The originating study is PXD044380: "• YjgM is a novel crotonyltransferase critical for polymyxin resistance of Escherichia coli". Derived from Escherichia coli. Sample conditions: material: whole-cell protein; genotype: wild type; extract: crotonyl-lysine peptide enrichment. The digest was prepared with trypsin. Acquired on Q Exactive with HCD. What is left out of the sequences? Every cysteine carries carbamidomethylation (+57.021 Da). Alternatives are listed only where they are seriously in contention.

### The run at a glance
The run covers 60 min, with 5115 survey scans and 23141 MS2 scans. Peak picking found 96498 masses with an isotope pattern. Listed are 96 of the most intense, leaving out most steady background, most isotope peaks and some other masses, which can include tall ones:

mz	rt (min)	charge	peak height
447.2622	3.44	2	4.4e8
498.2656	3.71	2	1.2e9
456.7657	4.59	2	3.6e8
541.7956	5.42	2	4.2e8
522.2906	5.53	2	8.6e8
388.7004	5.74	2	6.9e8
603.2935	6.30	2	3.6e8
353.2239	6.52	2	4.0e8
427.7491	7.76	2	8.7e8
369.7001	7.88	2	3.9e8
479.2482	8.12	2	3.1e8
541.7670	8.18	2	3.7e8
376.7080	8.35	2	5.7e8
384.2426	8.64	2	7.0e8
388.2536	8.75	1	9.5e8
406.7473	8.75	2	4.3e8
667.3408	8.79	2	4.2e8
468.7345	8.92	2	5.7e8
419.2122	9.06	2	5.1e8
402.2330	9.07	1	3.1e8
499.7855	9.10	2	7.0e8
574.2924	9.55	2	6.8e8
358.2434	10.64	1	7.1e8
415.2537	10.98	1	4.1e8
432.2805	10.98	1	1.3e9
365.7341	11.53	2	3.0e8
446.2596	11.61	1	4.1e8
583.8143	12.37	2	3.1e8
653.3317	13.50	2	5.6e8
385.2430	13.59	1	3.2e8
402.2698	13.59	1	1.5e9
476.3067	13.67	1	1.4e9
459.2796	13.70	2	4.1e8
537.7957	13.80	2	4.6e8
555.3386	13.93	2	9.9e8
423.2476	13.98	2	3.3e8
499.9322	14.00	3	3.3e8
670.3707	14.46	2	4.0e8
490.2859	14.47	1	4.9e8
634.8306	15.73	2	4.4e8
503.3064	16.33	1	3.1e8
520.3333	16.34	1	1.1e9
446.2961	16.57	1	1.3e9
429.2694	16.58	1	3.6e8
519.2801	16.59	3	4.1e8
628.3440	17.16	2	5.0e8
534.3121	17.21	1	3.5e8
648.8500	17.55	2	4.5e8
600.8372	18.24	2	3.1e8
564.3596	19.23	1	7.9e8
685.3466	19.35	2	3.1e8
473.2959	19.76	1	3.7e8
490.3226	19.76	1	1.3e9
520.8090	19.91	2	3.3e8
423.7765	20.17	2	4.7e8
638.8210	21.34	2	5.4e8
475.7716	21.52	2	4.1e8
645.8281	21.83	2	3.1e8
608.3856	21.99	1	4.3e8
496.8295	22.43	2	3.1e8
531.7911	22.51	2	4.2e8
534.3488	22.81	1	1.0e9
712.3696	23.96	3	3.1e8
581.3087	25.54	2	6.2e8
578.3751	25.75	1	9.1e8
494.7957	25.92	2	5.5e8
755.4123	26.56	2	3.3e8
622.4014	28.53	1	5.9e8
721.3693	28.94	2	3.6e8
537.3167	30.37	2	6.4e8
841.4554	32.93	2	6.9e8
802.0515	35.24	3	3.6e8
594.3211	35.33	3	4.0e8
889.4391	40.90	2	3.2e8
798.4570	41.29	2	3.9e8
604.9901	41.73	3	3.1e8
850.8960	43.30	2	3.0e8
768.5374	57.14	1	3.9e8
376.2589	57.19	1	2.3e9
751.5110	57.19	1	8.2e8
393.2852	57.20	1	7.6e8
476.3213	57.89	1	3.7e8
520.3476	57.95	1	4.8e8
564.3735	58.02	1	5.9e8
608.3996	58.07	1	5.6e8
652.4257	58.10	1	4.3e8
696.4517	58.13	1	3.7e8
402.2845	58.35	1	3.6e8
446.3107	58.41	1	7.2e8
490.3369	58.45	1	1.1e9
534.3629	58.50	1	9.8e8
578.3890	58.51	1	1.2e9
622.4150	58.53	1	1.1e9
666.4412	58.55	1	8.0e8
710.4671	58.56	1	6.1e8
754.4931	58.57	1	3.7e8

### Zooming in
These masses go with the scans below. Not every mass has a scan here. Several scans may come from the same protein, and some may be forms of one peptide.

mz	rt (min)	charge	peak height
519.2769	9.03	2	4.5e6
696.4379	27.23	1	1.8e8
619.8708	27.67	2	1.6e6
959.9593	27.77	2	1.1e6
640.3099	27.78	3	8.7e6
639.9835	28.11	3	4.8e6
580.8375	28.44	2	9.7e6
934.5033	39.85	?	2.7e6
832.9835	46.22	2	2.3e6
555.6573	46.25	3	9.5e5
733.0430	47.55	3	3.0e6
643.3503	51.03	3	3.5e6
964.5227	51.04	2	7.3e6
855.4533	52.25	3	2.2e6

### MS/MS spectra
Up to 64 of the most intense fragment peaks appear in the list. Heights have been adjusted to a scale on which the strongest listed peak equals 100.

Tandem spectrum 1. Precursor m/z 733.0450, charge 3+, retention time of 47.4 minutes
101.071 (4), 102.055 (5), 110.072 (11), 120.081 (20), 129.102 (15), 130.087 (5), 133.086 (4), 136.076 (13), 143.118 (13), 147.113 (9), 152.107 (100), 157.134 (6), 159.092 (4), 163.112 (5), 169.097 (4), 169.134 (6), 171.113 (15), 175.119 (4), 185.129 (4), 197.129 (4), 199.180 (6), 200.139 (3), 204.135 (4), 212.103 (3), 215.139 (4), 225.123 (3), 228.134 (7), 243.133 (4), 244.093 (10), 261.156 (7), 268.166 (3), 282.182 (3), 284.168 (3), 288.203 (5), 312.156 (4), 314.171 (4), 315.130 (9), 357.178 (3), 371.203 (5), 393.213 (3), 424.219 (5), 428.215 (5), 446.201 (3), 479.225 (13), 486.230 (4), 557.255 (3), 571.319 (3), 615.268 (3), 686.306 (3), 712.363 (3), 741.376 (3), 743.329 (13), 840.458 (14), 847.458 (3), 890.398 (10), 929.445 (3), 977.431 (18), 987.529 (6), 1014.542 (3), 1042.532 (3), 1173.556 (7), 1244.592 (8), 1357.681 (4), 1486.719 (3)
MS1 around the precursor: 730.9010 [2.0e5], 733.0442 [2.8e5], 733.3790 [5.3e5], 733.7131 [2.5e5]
Ion assignments:
147.113	y1 +K
284.168	y2 +H
371.203	y3 +S
486.230	y4 +D
615.268	y5 +E
686.306	y6 +A
743.329	y7 +G
890.398	y8 +F
977.431	y9 +S
1173.556	y10 +K(+68.03)
1244.592	y11 +A
1357.681	y12 +L
1486.719	y13 +E
171.113	b2 +VA
840.458	b8
129.102	y1-H2O
130.087	y1-NH3
143.118	a2
314.171	internal EAI
315.130	internal NEA
357.178	internal INE
428.215	internal AINE
102.055	imm(E)
110.072	imm(H)
120.081	imm(F)
Top candidate: VAINEAIELAK(+68.03)SFGAEDSHK
Chance of being right: 99%

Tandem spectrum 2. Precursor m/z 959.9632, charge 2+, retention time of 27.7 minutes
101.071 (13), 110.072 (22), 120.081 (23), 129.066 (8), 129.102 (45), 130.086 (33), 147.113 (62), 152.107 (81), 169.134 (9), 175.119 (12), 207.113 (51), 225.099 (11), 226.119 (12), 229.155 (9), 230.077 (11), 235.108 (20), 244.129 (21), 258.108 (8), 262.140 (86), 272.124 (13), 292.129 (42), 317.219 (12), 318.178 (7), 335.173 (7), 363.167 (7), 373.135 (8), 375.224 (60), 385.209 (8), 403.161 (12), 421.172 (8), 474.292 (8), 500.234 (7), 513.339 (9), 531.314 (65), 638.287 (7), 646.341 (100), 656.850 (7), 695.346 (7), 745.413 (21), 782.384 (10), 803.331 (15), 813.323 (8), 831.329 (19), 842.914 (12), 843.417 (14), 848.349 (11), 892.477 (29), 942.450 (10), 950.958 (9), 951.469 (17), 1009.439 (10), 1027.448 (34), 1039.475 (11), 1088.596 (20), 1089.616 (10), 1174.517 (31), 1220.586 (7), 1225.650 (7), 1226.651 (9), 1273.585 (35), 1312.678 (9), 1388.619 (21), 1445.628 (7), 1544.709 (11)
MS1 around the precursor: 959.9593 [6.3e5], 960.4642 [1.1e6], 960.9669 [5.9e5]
Ion assignments:
147.113	y1 +K
262.140	y2 +D
375.224	y3 +L
474.292	y4 +V
531.314	y5 +G
646.341	y6 +N(+0.98)
745.413	y7 +V
892.477	y8 +F
1088.596	y9 +K(+68.03)
1225.650	y10 +H
656.850	y11 2+ +S
842.914	y15 2+
235.108	b2 +SF
292.129	b3 +G
363.167	b4 +A
831.329	b8
1027.448	b9 +K(+68.03)
1174.517	b10 +F
1273.585	b11 +V
1388.619	b12 +N(+0.98)
1445.628	b13 +G
1544.709	b14 +V
129.102	y1-H2O
130.086	y1-NH3
244.129	y2-H2O
813.323	b8-H2O
1009.439	b9-H2O
207.113	a2
335.173	a4
803.331	a8
950.958	precursor-H2O 2+
101.071	internal GA-CO
129.066	internal GA
225.099	internal SH
258.108	internal GAE
272.124	internal VN(+0.98)G
373.135	internal GAED
385.209	internal N(+0.98)GVL
110.072	imm(H)
120.081	imm(F)
843.417	y15 2+ iso1
1226.651	y10 iso1
Top candidate: SFGAEDSHK(+68.03)FVN(+0.98)GVLDK
Chance of being right: 90%

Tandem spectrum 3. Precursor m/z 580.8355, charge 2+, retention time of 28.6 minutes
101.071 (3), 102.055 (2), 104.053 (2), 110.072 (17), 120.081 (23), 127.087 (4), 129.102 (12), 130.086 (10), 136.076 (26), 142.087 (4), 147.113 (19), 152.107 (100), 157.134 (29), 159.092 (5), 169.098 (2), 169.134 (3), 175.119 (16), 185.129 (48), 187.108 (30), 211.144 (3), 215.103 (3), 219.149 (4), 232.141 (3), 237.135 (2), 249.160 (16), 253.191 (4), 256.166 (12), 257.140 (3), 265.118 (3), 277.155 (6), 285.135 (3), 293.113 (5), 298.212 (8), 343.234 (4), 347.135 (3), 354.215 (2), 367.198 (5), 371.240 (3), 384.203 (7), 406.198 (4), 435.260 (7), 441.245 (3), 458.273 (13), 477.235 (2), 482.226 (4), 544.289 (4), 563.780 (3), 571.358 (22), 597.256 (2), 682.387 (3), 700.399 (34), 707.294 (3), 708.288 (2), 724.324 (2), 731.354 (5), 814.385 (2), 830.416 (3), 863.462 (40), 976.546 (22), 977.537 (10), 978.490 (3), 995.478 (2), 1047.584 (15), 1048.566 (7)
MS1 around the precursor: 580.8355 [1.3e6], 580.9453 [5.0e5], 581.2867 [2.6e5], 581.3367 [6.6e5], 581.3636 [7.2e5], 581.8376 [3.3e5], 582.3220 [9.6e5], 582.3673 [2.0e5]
Ion assignments:
175.119	y1 +R
371.240	y2 +K(+68.03)
458.273	y3 +S
571.358	y4 +L
700.399	y5 +E
863.462	y6 +Y
976.546	y7 +L
1047.584	y8 +A
185.129	b2 +IA
298.212	b3 +L
354.215	y2-NH3
441.245	y3-NH3
682.387	y5-H2O
157.134	a2
249.160	internal LY-CO
265.118	internal YE-CO
277.155	internal LY
293.113	internal YE
406.198	internal LYE
477.235	internal ALYE
102.055	imm(E)
136.076	imm(Y)
Top candidate: IALYELSK(+68.03)R
Chance of being right: 99%
Further peaks fit a co-eluting peptide: DVFVHFSAIQNDGYK (3+, m/z 580.62): y1 147.113, b2 215.103, y3 367.198, y4 482.226, y6 724.324, y9 995.478

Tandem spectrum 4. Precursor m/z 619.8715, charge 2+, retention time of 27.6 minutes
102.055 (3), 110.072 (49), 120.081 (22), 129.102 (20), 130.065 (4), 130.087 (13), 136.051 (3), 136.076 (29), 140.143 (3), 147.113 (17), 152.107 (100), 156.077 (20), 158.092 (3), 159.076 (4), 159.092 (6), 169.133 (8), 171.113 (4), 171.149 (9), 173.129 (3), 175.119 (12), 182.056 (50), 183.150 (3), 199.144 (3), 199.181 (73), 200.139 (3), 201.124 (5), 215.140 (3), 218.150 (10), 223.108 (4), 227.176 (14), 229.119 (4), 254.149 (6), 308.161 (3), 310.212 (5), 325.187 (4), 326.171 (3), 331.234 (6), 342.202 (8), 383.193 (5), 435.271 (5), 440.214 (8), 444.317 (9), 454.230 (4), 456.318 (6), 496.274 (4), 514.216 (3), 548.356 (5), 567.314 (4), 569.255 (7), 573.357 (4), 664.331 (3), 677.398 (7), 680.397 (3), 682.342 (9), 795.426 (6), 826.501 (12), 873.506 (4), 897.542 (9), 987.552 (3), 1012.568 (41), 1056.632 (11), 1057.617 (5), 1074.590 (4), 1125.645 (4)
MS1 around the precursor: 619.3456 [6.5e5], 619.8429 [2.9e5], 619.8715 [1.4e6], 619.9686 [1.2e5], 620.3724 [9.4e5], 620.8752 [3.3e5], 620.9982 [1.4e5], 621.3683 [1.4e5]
Ion assignments:
147.113	y1 +K
218.150	y2 +A
331.234	y3 +L
444.317	y4 +L
573.357	y5 +E
826.501	y7 +GK(+68.03)
897.542	y8 +A
1012.568	y9 +D
1125.645	y10 +I
227.176	b2 +II
342.202	b3 +D
795.426	b7
129.102	y1-H2O
130.087	y1-NH3
200.139	y2-H2O
201.124	y2-NH3
199.181	a2
325.187	internal AGK(+68.03)
383.193	internal GK(+68.03)E
440.214	internal DAGK(+68.03)
454.230	internal AGK(+68.03)E
496.274	internal GK(+68.03)EL
102.055	imm(E)
Top candidate: IIDAGK(+68.03)ELLAK
Chance of being right: 99%

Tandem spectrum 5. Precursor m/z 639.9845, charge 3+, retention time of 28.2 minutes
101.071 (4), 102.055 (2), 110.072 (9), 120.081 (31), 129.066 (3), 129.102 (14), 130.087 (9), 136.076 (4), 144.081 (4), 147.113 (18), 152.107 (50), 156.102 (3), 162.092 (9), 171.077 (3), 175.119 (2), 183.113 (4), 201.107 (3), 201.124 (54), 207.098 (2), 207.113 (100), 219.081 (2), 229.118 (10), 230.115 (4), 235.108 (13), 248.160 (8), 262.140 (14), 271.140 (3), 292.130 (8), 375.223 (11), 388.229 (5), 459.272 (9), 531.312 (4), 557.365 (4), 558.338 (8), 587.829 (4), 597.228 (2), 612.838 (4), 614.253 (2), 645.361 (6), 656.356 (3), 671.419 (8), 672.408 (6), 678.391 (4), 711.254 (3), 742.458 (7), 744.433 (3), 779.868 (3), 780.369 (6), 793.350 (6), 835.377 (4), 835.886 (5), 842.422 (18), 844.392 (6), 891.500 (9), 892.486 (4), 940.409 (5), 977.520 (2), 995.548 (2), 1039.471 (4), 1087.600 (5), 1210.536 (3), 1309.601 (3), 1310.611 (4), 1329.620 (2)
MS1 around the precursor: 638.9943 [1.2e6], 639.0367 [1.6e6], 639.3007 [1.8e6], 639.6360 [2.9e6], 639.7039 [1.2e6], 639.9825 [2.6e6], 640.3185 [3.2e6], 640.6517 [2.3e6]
Compared with scan 2, the neutral mass is about 0.98 Da lighter. The peaks in common include scan 2's b2, b3, y1, y2, y3 and y5. Shifted by that mass, divided by the ion's charge: that scan's y6 to 645.361, y7 to 744.433, y8 to 891.500, y11 2+ to 656.356, y15 2+ to 842.422.
Ion assignments:
147.113	y1 +K
262.140	y2 +D
375.223	y3 +L
531.312	y5 +GV
645.361	y6 +N
744.433	y7 +V
891.500	y8 +F
612.838	y10 2+ +HK(+68.03)
656.356	y11 2+ +S
842.422	y15 2+
235.108	b2 +SF
292.130	b3 +G
129.102	y1-H2O
130.087	y1-NH3
207.113	a2
101.071	internal GA-CO
129.066	internal GA
201.124	internal LD-CO
229.118	internal LD
271.140	internal VNG
102.055	imm(E)
110.072	imm(H)
120.081	imm(F)
Top candidate: SFGAEDSHK(+68.03)FVNGVLDK
Chance of being right: 99%

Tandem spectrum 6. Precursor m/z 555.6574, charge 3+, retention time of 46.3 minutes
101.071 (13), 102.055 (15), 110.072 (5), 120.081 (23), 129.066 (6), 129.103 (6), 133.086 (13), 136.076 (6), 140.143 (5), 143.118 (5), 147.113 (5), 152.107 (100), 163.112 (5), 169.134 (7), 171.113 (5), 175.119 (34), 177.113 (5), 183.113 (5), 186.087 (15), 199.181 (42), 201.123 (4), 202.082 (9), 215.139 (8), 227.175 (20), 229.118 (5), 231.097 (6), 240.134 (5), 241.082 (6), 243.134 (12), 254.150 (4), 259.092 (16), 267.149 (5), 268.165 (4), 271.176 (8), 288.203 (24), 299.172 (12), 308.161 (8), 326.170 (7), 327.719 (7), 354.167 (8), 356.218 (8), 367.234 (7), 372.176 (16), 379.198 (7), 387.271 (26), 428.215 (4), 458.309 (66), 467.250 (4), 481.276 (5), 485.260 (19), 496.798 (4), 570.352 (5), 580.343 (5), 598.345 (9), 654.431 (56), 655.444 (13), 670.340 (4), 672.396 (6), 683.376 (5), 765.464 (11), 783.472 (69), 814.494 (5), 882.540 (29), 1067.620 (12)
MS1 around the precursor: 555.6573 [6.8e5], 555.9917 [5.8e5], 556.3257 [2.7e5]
Ion assignments:
175.119	y1 +R
288.203	y2 +L
387.271	y3 +V
458.309	y4 +A
654.431	y5 +K(+68.03)
327.719	y5 2+
783.472	y6 +E
882.540	y7 +V
1067.620	y9 +GQ
227.175	b2 +LL
356.218	b3 +E
485.260	b4 +E
598.345	b5 +L
271.176	y2-NH3
765.464	y6-H2O
496.798	y8-H2O 2+
467.250	b4-H2O
199.181	a2
570.352	a5
143.118	internal LG-CO
171.113	internal LG
186.087	internal GQ
201.123	internal VE-CO
215.139	internal LE-CO
229.118	internal VE
231.097	internal EE-CO
241.082	internal EE-H2O
243.134	internal LE
259.092	internal EE
268.165	internal K(+68.03)A
299.172	internal LGQ
308.161	internal EK(+68.03)-H2O
326.170	internal EK(+68.03)
354.167	internal LEE-H2O
367.234	internal K(+68.03)AV
372.176	internal LEE
428.215	internal ELGQ
101.071	imm(Q)
102.055	imm(E)
Top candidate: LLEELGQVEK(+68.03)AVLR
Chance of being right: 99%

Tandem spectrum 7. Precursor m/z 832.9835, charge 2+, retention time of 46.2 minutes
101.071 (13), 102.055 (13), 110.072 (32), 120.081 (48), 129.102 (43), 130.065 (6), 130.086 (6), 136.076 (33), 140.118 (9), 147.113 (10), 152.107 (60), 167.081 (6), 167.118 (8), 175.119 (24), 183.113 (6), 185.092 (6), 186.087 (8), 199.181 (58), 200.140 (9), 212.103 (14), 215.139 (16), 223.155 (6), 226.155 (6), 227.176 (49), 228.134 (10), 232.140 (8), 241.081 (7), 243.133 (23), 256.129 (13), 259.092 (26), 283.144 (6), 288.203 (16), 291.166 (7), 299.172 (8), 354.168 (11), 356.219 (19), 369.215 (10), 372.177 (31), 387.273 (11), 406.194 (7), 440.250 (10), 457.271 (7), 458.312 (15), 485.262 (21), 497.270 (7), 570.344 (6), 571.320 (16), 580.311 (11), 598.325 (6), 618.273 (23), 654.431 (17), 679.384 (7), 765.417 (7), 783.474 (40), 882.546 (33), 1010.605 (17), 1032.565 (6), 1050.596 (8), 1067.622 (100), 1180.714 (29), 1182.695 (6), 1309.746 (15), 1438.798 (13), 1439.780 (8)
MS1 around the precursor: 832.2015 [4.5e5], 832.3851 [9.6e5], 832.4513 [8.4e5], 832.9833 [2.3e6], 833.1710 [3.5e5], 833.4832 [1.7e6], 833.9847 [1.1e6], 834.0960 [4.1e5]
Same neutral mass as scan 6, at another charge and at about the same time. Shared peaks include scan 6's y1, y2, y3, y4, y5, y6, y7 and y9.
Ion assignments:
175.119	y1 +R
288.203	y2 +L
387.273	y3 +V
458.312	y4 +A
654.431	y5 +K(+68.03)
783.474	y6 +E
882.546	y7 +V
1010.605	y8 +Q
1067.622	y9 +G
1180.714	y10 +L
1309.746	y11 +E
1438.798	y12 +E
227.176	b2 +LL
356.219	b3 +E
485.262	b4 +E
1050.596	y9-NH3
765.417	b7-H2O
199.181	a2
186.087	internal GQ
200.140	internal QV-CO
215.139	internal LE-CO
228.134	internal QV
241.081	internal EE-H2O
243.133	internal LE
259.092	internal EE
299.172	internal LGQ
354.168	internal LEE-H2O
372.177	internal LEE
101.071	imm(Q)
102.055	imm(E)
Top candidate: LLEELGQVEK(+68.03)AVLR
Chance of being right: 99%

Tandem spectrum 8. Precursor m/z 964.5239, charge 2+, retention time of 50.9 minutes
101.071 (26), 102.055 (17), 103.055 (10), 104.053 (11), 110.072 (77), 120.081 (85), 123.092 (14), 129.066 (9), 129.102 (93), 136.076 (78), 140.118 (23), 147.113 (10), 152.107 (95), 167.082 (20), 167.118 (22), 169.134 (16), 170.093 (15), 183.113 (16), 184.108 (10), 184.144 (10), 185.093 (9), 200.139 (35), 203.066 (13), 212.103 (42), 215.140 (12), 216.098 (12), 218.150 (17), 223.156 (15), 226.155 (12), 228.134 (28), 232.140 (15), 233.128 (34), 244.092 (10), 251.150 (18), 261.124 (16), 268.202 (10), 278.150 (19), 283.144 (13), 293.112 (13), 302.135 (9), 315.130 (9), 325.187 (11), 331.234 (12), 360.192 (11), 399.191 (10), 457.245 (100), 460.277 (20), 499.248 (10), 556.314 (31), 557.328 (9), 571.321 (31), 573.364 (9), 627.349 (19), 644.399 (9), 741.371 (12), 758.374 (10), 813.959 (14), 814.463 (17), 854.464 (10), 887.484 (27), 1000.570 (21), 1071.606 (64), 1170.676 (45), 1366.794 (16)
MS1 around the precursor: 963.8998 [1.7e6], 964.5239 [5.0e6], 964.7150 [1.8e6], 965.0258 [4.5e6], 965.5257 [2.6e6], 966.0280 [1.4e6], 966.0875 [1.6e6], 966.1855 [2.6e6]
Ion assignments:
147.113	y1 +K
218.150	y2 +A
331.234	y3 +L
460.277	y4 +E
573.364	y5 +I
644.399	y6 +A
887.484	y8 +NE
1000.570	y9 +I
1071.606	y10 +A
1170.676	y11 +V
1366.794	y12 +K(+68.03)
813.959	y14 2+ +PY
203.066	b2 +SD
302.135	b3 +V
399.191	b4 +P
758.374	b6 +YK(+68.03)
129.102	y1-H2O
200.139	y2-H2O
315.130	internal NEA
360.192	internal VPY
457.245	internal PYK(+68.03)
556.314	internal VPYK(+68.03)
627.349	internal PYK(+68.03)VA
102.055	imm(E)
136.076	imm(Y)
814.463	y14 2+ iso1
Top candidate: SDVPYK(+68.03)VAINEAIELAK
Chance of being right: 99%

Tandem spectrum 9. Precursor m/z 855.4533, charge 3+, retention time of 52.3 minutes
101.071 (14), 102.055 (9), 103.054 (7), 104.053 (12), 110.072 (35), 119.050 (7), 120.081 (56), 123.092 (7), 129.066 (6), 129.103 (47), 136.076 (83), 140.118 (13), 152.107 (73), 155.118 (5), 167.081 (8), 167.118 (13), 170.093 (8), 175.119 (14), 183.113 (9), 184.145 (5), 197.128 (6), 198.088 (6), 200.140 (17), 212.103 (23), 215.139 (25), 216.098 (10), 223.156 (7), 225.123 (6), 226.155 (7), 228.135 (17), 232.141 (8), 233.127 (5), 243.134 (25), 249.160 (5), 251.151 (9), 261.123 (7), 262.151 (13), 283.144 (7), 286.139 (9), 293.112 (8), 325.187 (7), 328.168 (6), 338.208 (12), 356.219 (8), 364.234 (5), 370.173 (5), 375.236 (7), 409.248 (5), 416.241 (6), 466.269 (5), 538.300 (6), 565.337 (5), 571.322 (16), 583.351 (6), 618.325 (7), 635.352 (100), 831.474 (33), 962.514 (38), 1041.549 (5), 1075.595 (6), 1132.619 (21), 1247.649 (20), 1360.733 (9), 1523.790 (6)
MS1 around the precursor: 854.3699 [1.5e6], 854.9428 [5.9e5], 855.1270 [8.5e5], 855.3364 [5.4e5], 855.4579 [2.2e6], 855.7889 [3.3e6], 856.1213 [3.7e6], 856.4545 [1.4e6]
Ion assignments:
175.119	y1 +R
262.151	y2 +S
375.236	y3 +L
538.300	y4 +Y
635.352	y5 +P
831.474	y6 +K(+68.03)
416.241	y6 2+
962.514	y7 +M
1075.595	y8 +L
1132.619	y9 +G
1247.649	y10 +D
1360.733	y11 +L
1523.790	y12 +Y
243.134	b2 +EL
356.219	b3 +L
583.351	b6 +AGV
618.325	y5-NH3
225.123	b2-H2O
338.208	b3-H2O
409.248	b4-H2O
466.269	b5-H2O
565.337	b6-H2O
102.055	a1
215.139	a2
101.071	internal AG-CO
129.066	internal AG
198.088	internal TN-H2O
216.098	internal TN
228.135	internal AGV
233.127	internal PY-CO
261.123	internal PY
286.139	internal LDG
328.168	internal MK(+68.03)
104.053	imm(M)
136.076	imm(Y)
Top candidate: ELLAGVATNTAYLDGLMK(+68.03)PYLSR
Chance of being right: 99%

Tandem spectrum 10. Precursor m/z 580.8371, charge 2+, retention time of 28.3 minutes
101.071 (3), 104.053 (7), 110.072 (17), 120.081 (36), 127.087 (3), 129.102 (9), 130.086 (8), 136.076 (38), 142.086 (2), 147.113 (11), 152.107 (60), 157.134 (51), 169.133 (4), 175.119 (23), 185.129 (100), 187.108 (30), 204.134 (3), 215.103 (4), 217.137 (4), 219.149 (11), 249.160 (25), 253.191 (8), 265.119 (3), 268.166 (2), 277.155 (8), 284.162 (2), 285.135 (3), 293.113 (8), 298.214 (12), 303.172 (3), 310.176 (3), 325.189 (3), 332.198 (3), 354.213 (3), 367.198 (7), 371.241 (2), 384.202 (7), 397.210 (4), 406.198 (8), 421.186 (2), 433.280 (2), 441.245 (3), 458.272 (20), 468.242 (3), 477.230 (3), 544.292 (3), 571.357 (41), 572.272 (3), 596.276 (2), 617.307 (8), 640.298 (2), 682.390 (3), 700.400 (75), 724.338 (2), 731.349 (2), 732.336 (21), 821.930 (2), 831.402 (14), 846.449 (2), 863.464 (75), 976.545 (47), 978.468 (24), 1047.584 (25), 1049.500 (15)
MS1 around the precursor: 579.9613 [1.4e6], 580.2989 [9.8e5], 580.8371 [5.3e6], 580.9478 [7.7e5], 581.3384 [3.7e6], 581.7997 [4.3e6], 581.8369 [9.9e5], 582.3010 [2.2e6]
The same precursor as scan 3 and at about the same time. Shared peaks include that scan's y1, y2, y3, y4, y5, y6, y7 and y8.
Ion assignments:
175.119	y1 +R
371.241	y2 +K(+68.03)
458.272	y3 +S
571.357	y4 +L
700.400	y5 +E
863.464	y6 +Y
976.545	y7 +L
1047.584	y8 +A
185.129	b2 +IA
298.214	b3 +L
354.213	y2-NH3
441.245	y3-NH3
682.390	y5-H2O
157.134	a2
249.160	internal LY-CO
265.119	internal YE-CO
277.155	internal LY
284.162	internal SK(+68.03)
293.113	internal YE
406.198	internal LYE
136.076	imm(Y)
Top candidate: IALYELSK(+68.03)R
Chance of being right: 99%

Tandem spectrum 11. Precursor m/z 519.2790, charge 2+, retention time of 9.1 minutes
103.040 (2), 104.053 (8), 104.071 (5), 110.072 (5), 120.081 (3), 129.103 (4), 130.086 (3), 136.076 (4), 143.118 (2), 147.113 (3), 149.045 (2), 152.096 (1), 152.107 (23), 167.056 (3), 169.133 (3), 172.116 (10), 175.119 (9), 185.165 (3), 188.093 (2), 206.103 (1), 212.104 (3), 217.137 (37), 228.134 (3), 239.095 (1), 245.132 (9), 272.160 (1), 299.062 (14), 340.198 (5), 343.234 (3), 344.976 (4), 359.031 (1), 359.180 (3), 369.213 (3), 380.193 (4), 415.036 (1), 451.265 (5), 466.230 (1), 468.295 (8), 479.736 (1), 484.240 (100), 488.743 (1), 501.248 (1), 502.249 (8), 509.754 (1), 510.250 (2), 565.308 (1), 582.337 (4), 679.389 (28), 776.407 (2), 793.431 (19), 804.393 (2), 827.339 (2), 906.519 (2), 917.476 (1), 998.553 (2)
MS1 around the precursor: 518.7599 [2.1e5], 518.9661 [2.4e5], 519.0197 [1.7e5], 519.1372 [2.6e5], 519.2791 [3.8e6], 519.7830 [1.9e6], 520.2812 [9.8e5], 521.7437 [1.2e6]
Ion assignments:
175.119	y1 +R
468.295	y3 +PK(+68.03)
582.337	y4 +N
679.389	y5 +P
340.198	y5 2+
793.431	y6 +N
906.519	y7 +I
245.132	b2 +MI
359.180	b3 +N
451.265	y3-NH3
565.308	y4-NH3
776.407	y6-NH3
217.137	a2
104.053	imm(M)
Top candidate: MINPNPK(+68.03)R
Chance of being right: 90%

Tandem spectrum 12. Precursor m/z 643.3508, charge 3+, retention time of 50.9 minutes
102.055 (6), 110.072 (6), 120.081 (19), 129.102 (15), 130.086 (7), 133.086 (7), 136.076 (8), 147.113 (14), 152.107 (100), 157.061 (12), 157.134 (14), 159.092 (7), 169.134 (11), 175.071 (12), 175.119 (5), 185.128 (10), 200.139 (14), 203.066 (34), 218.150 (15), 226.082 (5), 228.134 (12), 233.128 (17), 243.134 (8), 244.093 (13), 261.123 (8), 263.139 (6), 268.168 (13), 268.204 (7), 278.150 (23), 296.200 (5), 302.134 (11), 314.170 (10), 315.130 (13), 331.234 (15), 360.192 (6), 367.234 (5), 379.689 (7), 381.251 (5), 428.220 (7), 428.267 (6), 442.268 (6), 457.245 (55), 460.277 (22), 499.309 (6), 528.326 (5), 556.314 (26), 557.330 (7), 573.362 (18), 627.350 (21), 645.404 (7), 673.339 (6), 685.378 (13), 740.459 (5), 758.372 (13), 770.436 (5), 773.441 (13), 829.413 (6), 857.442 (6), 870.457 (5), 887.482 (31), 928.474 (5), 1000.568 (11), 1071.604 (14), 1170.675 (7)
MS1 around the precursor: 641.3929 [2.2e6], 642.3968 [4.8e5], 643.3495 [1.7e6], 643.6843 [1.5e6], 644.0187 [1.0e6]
Same neutral mass as scan 8, at another charge and at about the same time. Recurring here: that scan's y2, y3, y4, y5, y8, y9, y10 and y11.
Ion assignments:
147.113	y1 +K
218.150	y2 +A
331.234	y3 +L
460.277	y4 +E
573.362	y5 +I
773.441	y7 +EA
887.482	y8 +N
1000.568	y9 +I
1071.604	y10 +A
1170.675	y11 +V
203.066	b2 +SD
302.134	b3 +V
758.372	b6 +PYK(+68.03)
379.689	b6 2+
857.442	b7 +V
928.474	b8 +A
129.102	y1-H2O
130.086	y1-NH3
200.139	y2-H2O
442.268	y4-H2O
870.457	y8-NH3
175.071	a2
314.170	internal EAI
315.130	internal NEA
360.192	internal VPY
367.234	internal K(+68.03)VA
457.245	internal PYK(+68.03)
556.314	internal VPYK(+68.03)
627.350	internal PYK(+68.03)VA
102.055	imm(E)
136.076	imm(Y)
Top candidate: SDVPYK(+68.03)VAINEAIELAK
Chance of being right: 99%

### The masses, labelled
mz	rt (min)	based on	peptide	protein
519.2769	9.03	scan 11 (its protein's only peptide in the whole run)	MINPNPK(+68.03)R	frdD (rests on one peptide)
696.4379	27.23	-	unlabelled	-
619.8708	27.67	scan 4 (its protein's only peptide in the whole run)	IIDAGK(+68.03)ELLAK	aroM (rests on one peptide)
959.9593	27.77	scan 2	SFGAEDSHK(+68.03)FVN(+0.98)GVLDK	nusB
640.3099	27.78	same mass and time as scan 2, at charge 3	SFGAEDSHK(+68.03)FVN(+0.98)GVLDK	nusB
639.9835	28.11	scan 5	SFGAEDSHK(+68.03)FVNGVLDK	nusB
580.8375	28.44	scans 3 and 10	IALYELSK(+68.03)R	nusB
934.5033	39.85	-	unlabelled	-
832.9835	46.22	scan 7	LLEELGQVEK(+68.03)AVLR	nusB
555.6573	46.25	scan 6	LLEELGQVEK(+68.03)AVLR	nusB
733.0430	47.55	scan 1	VAINEAIELAK(+68.03)SFGAEDSHK	nusB
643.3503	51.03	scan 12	SDVPYK(+68.03)VAINEAIELAK	nusB
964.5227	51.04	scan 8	SDVPYK(+68.03)VAINEAIELAK	nusB
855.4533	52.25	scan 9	ELLAGVATNTAYLDGLMK(+68.03)PYLSR	nusB

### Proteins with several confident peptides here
- Scans 1, 2, 3, 5, 6, 7, 8, 9, 10 and 12: 6 peptides of Transcription antitermination protein NusB (nusB, P0A782). These scans cover residues 50-129 of its 139 residues.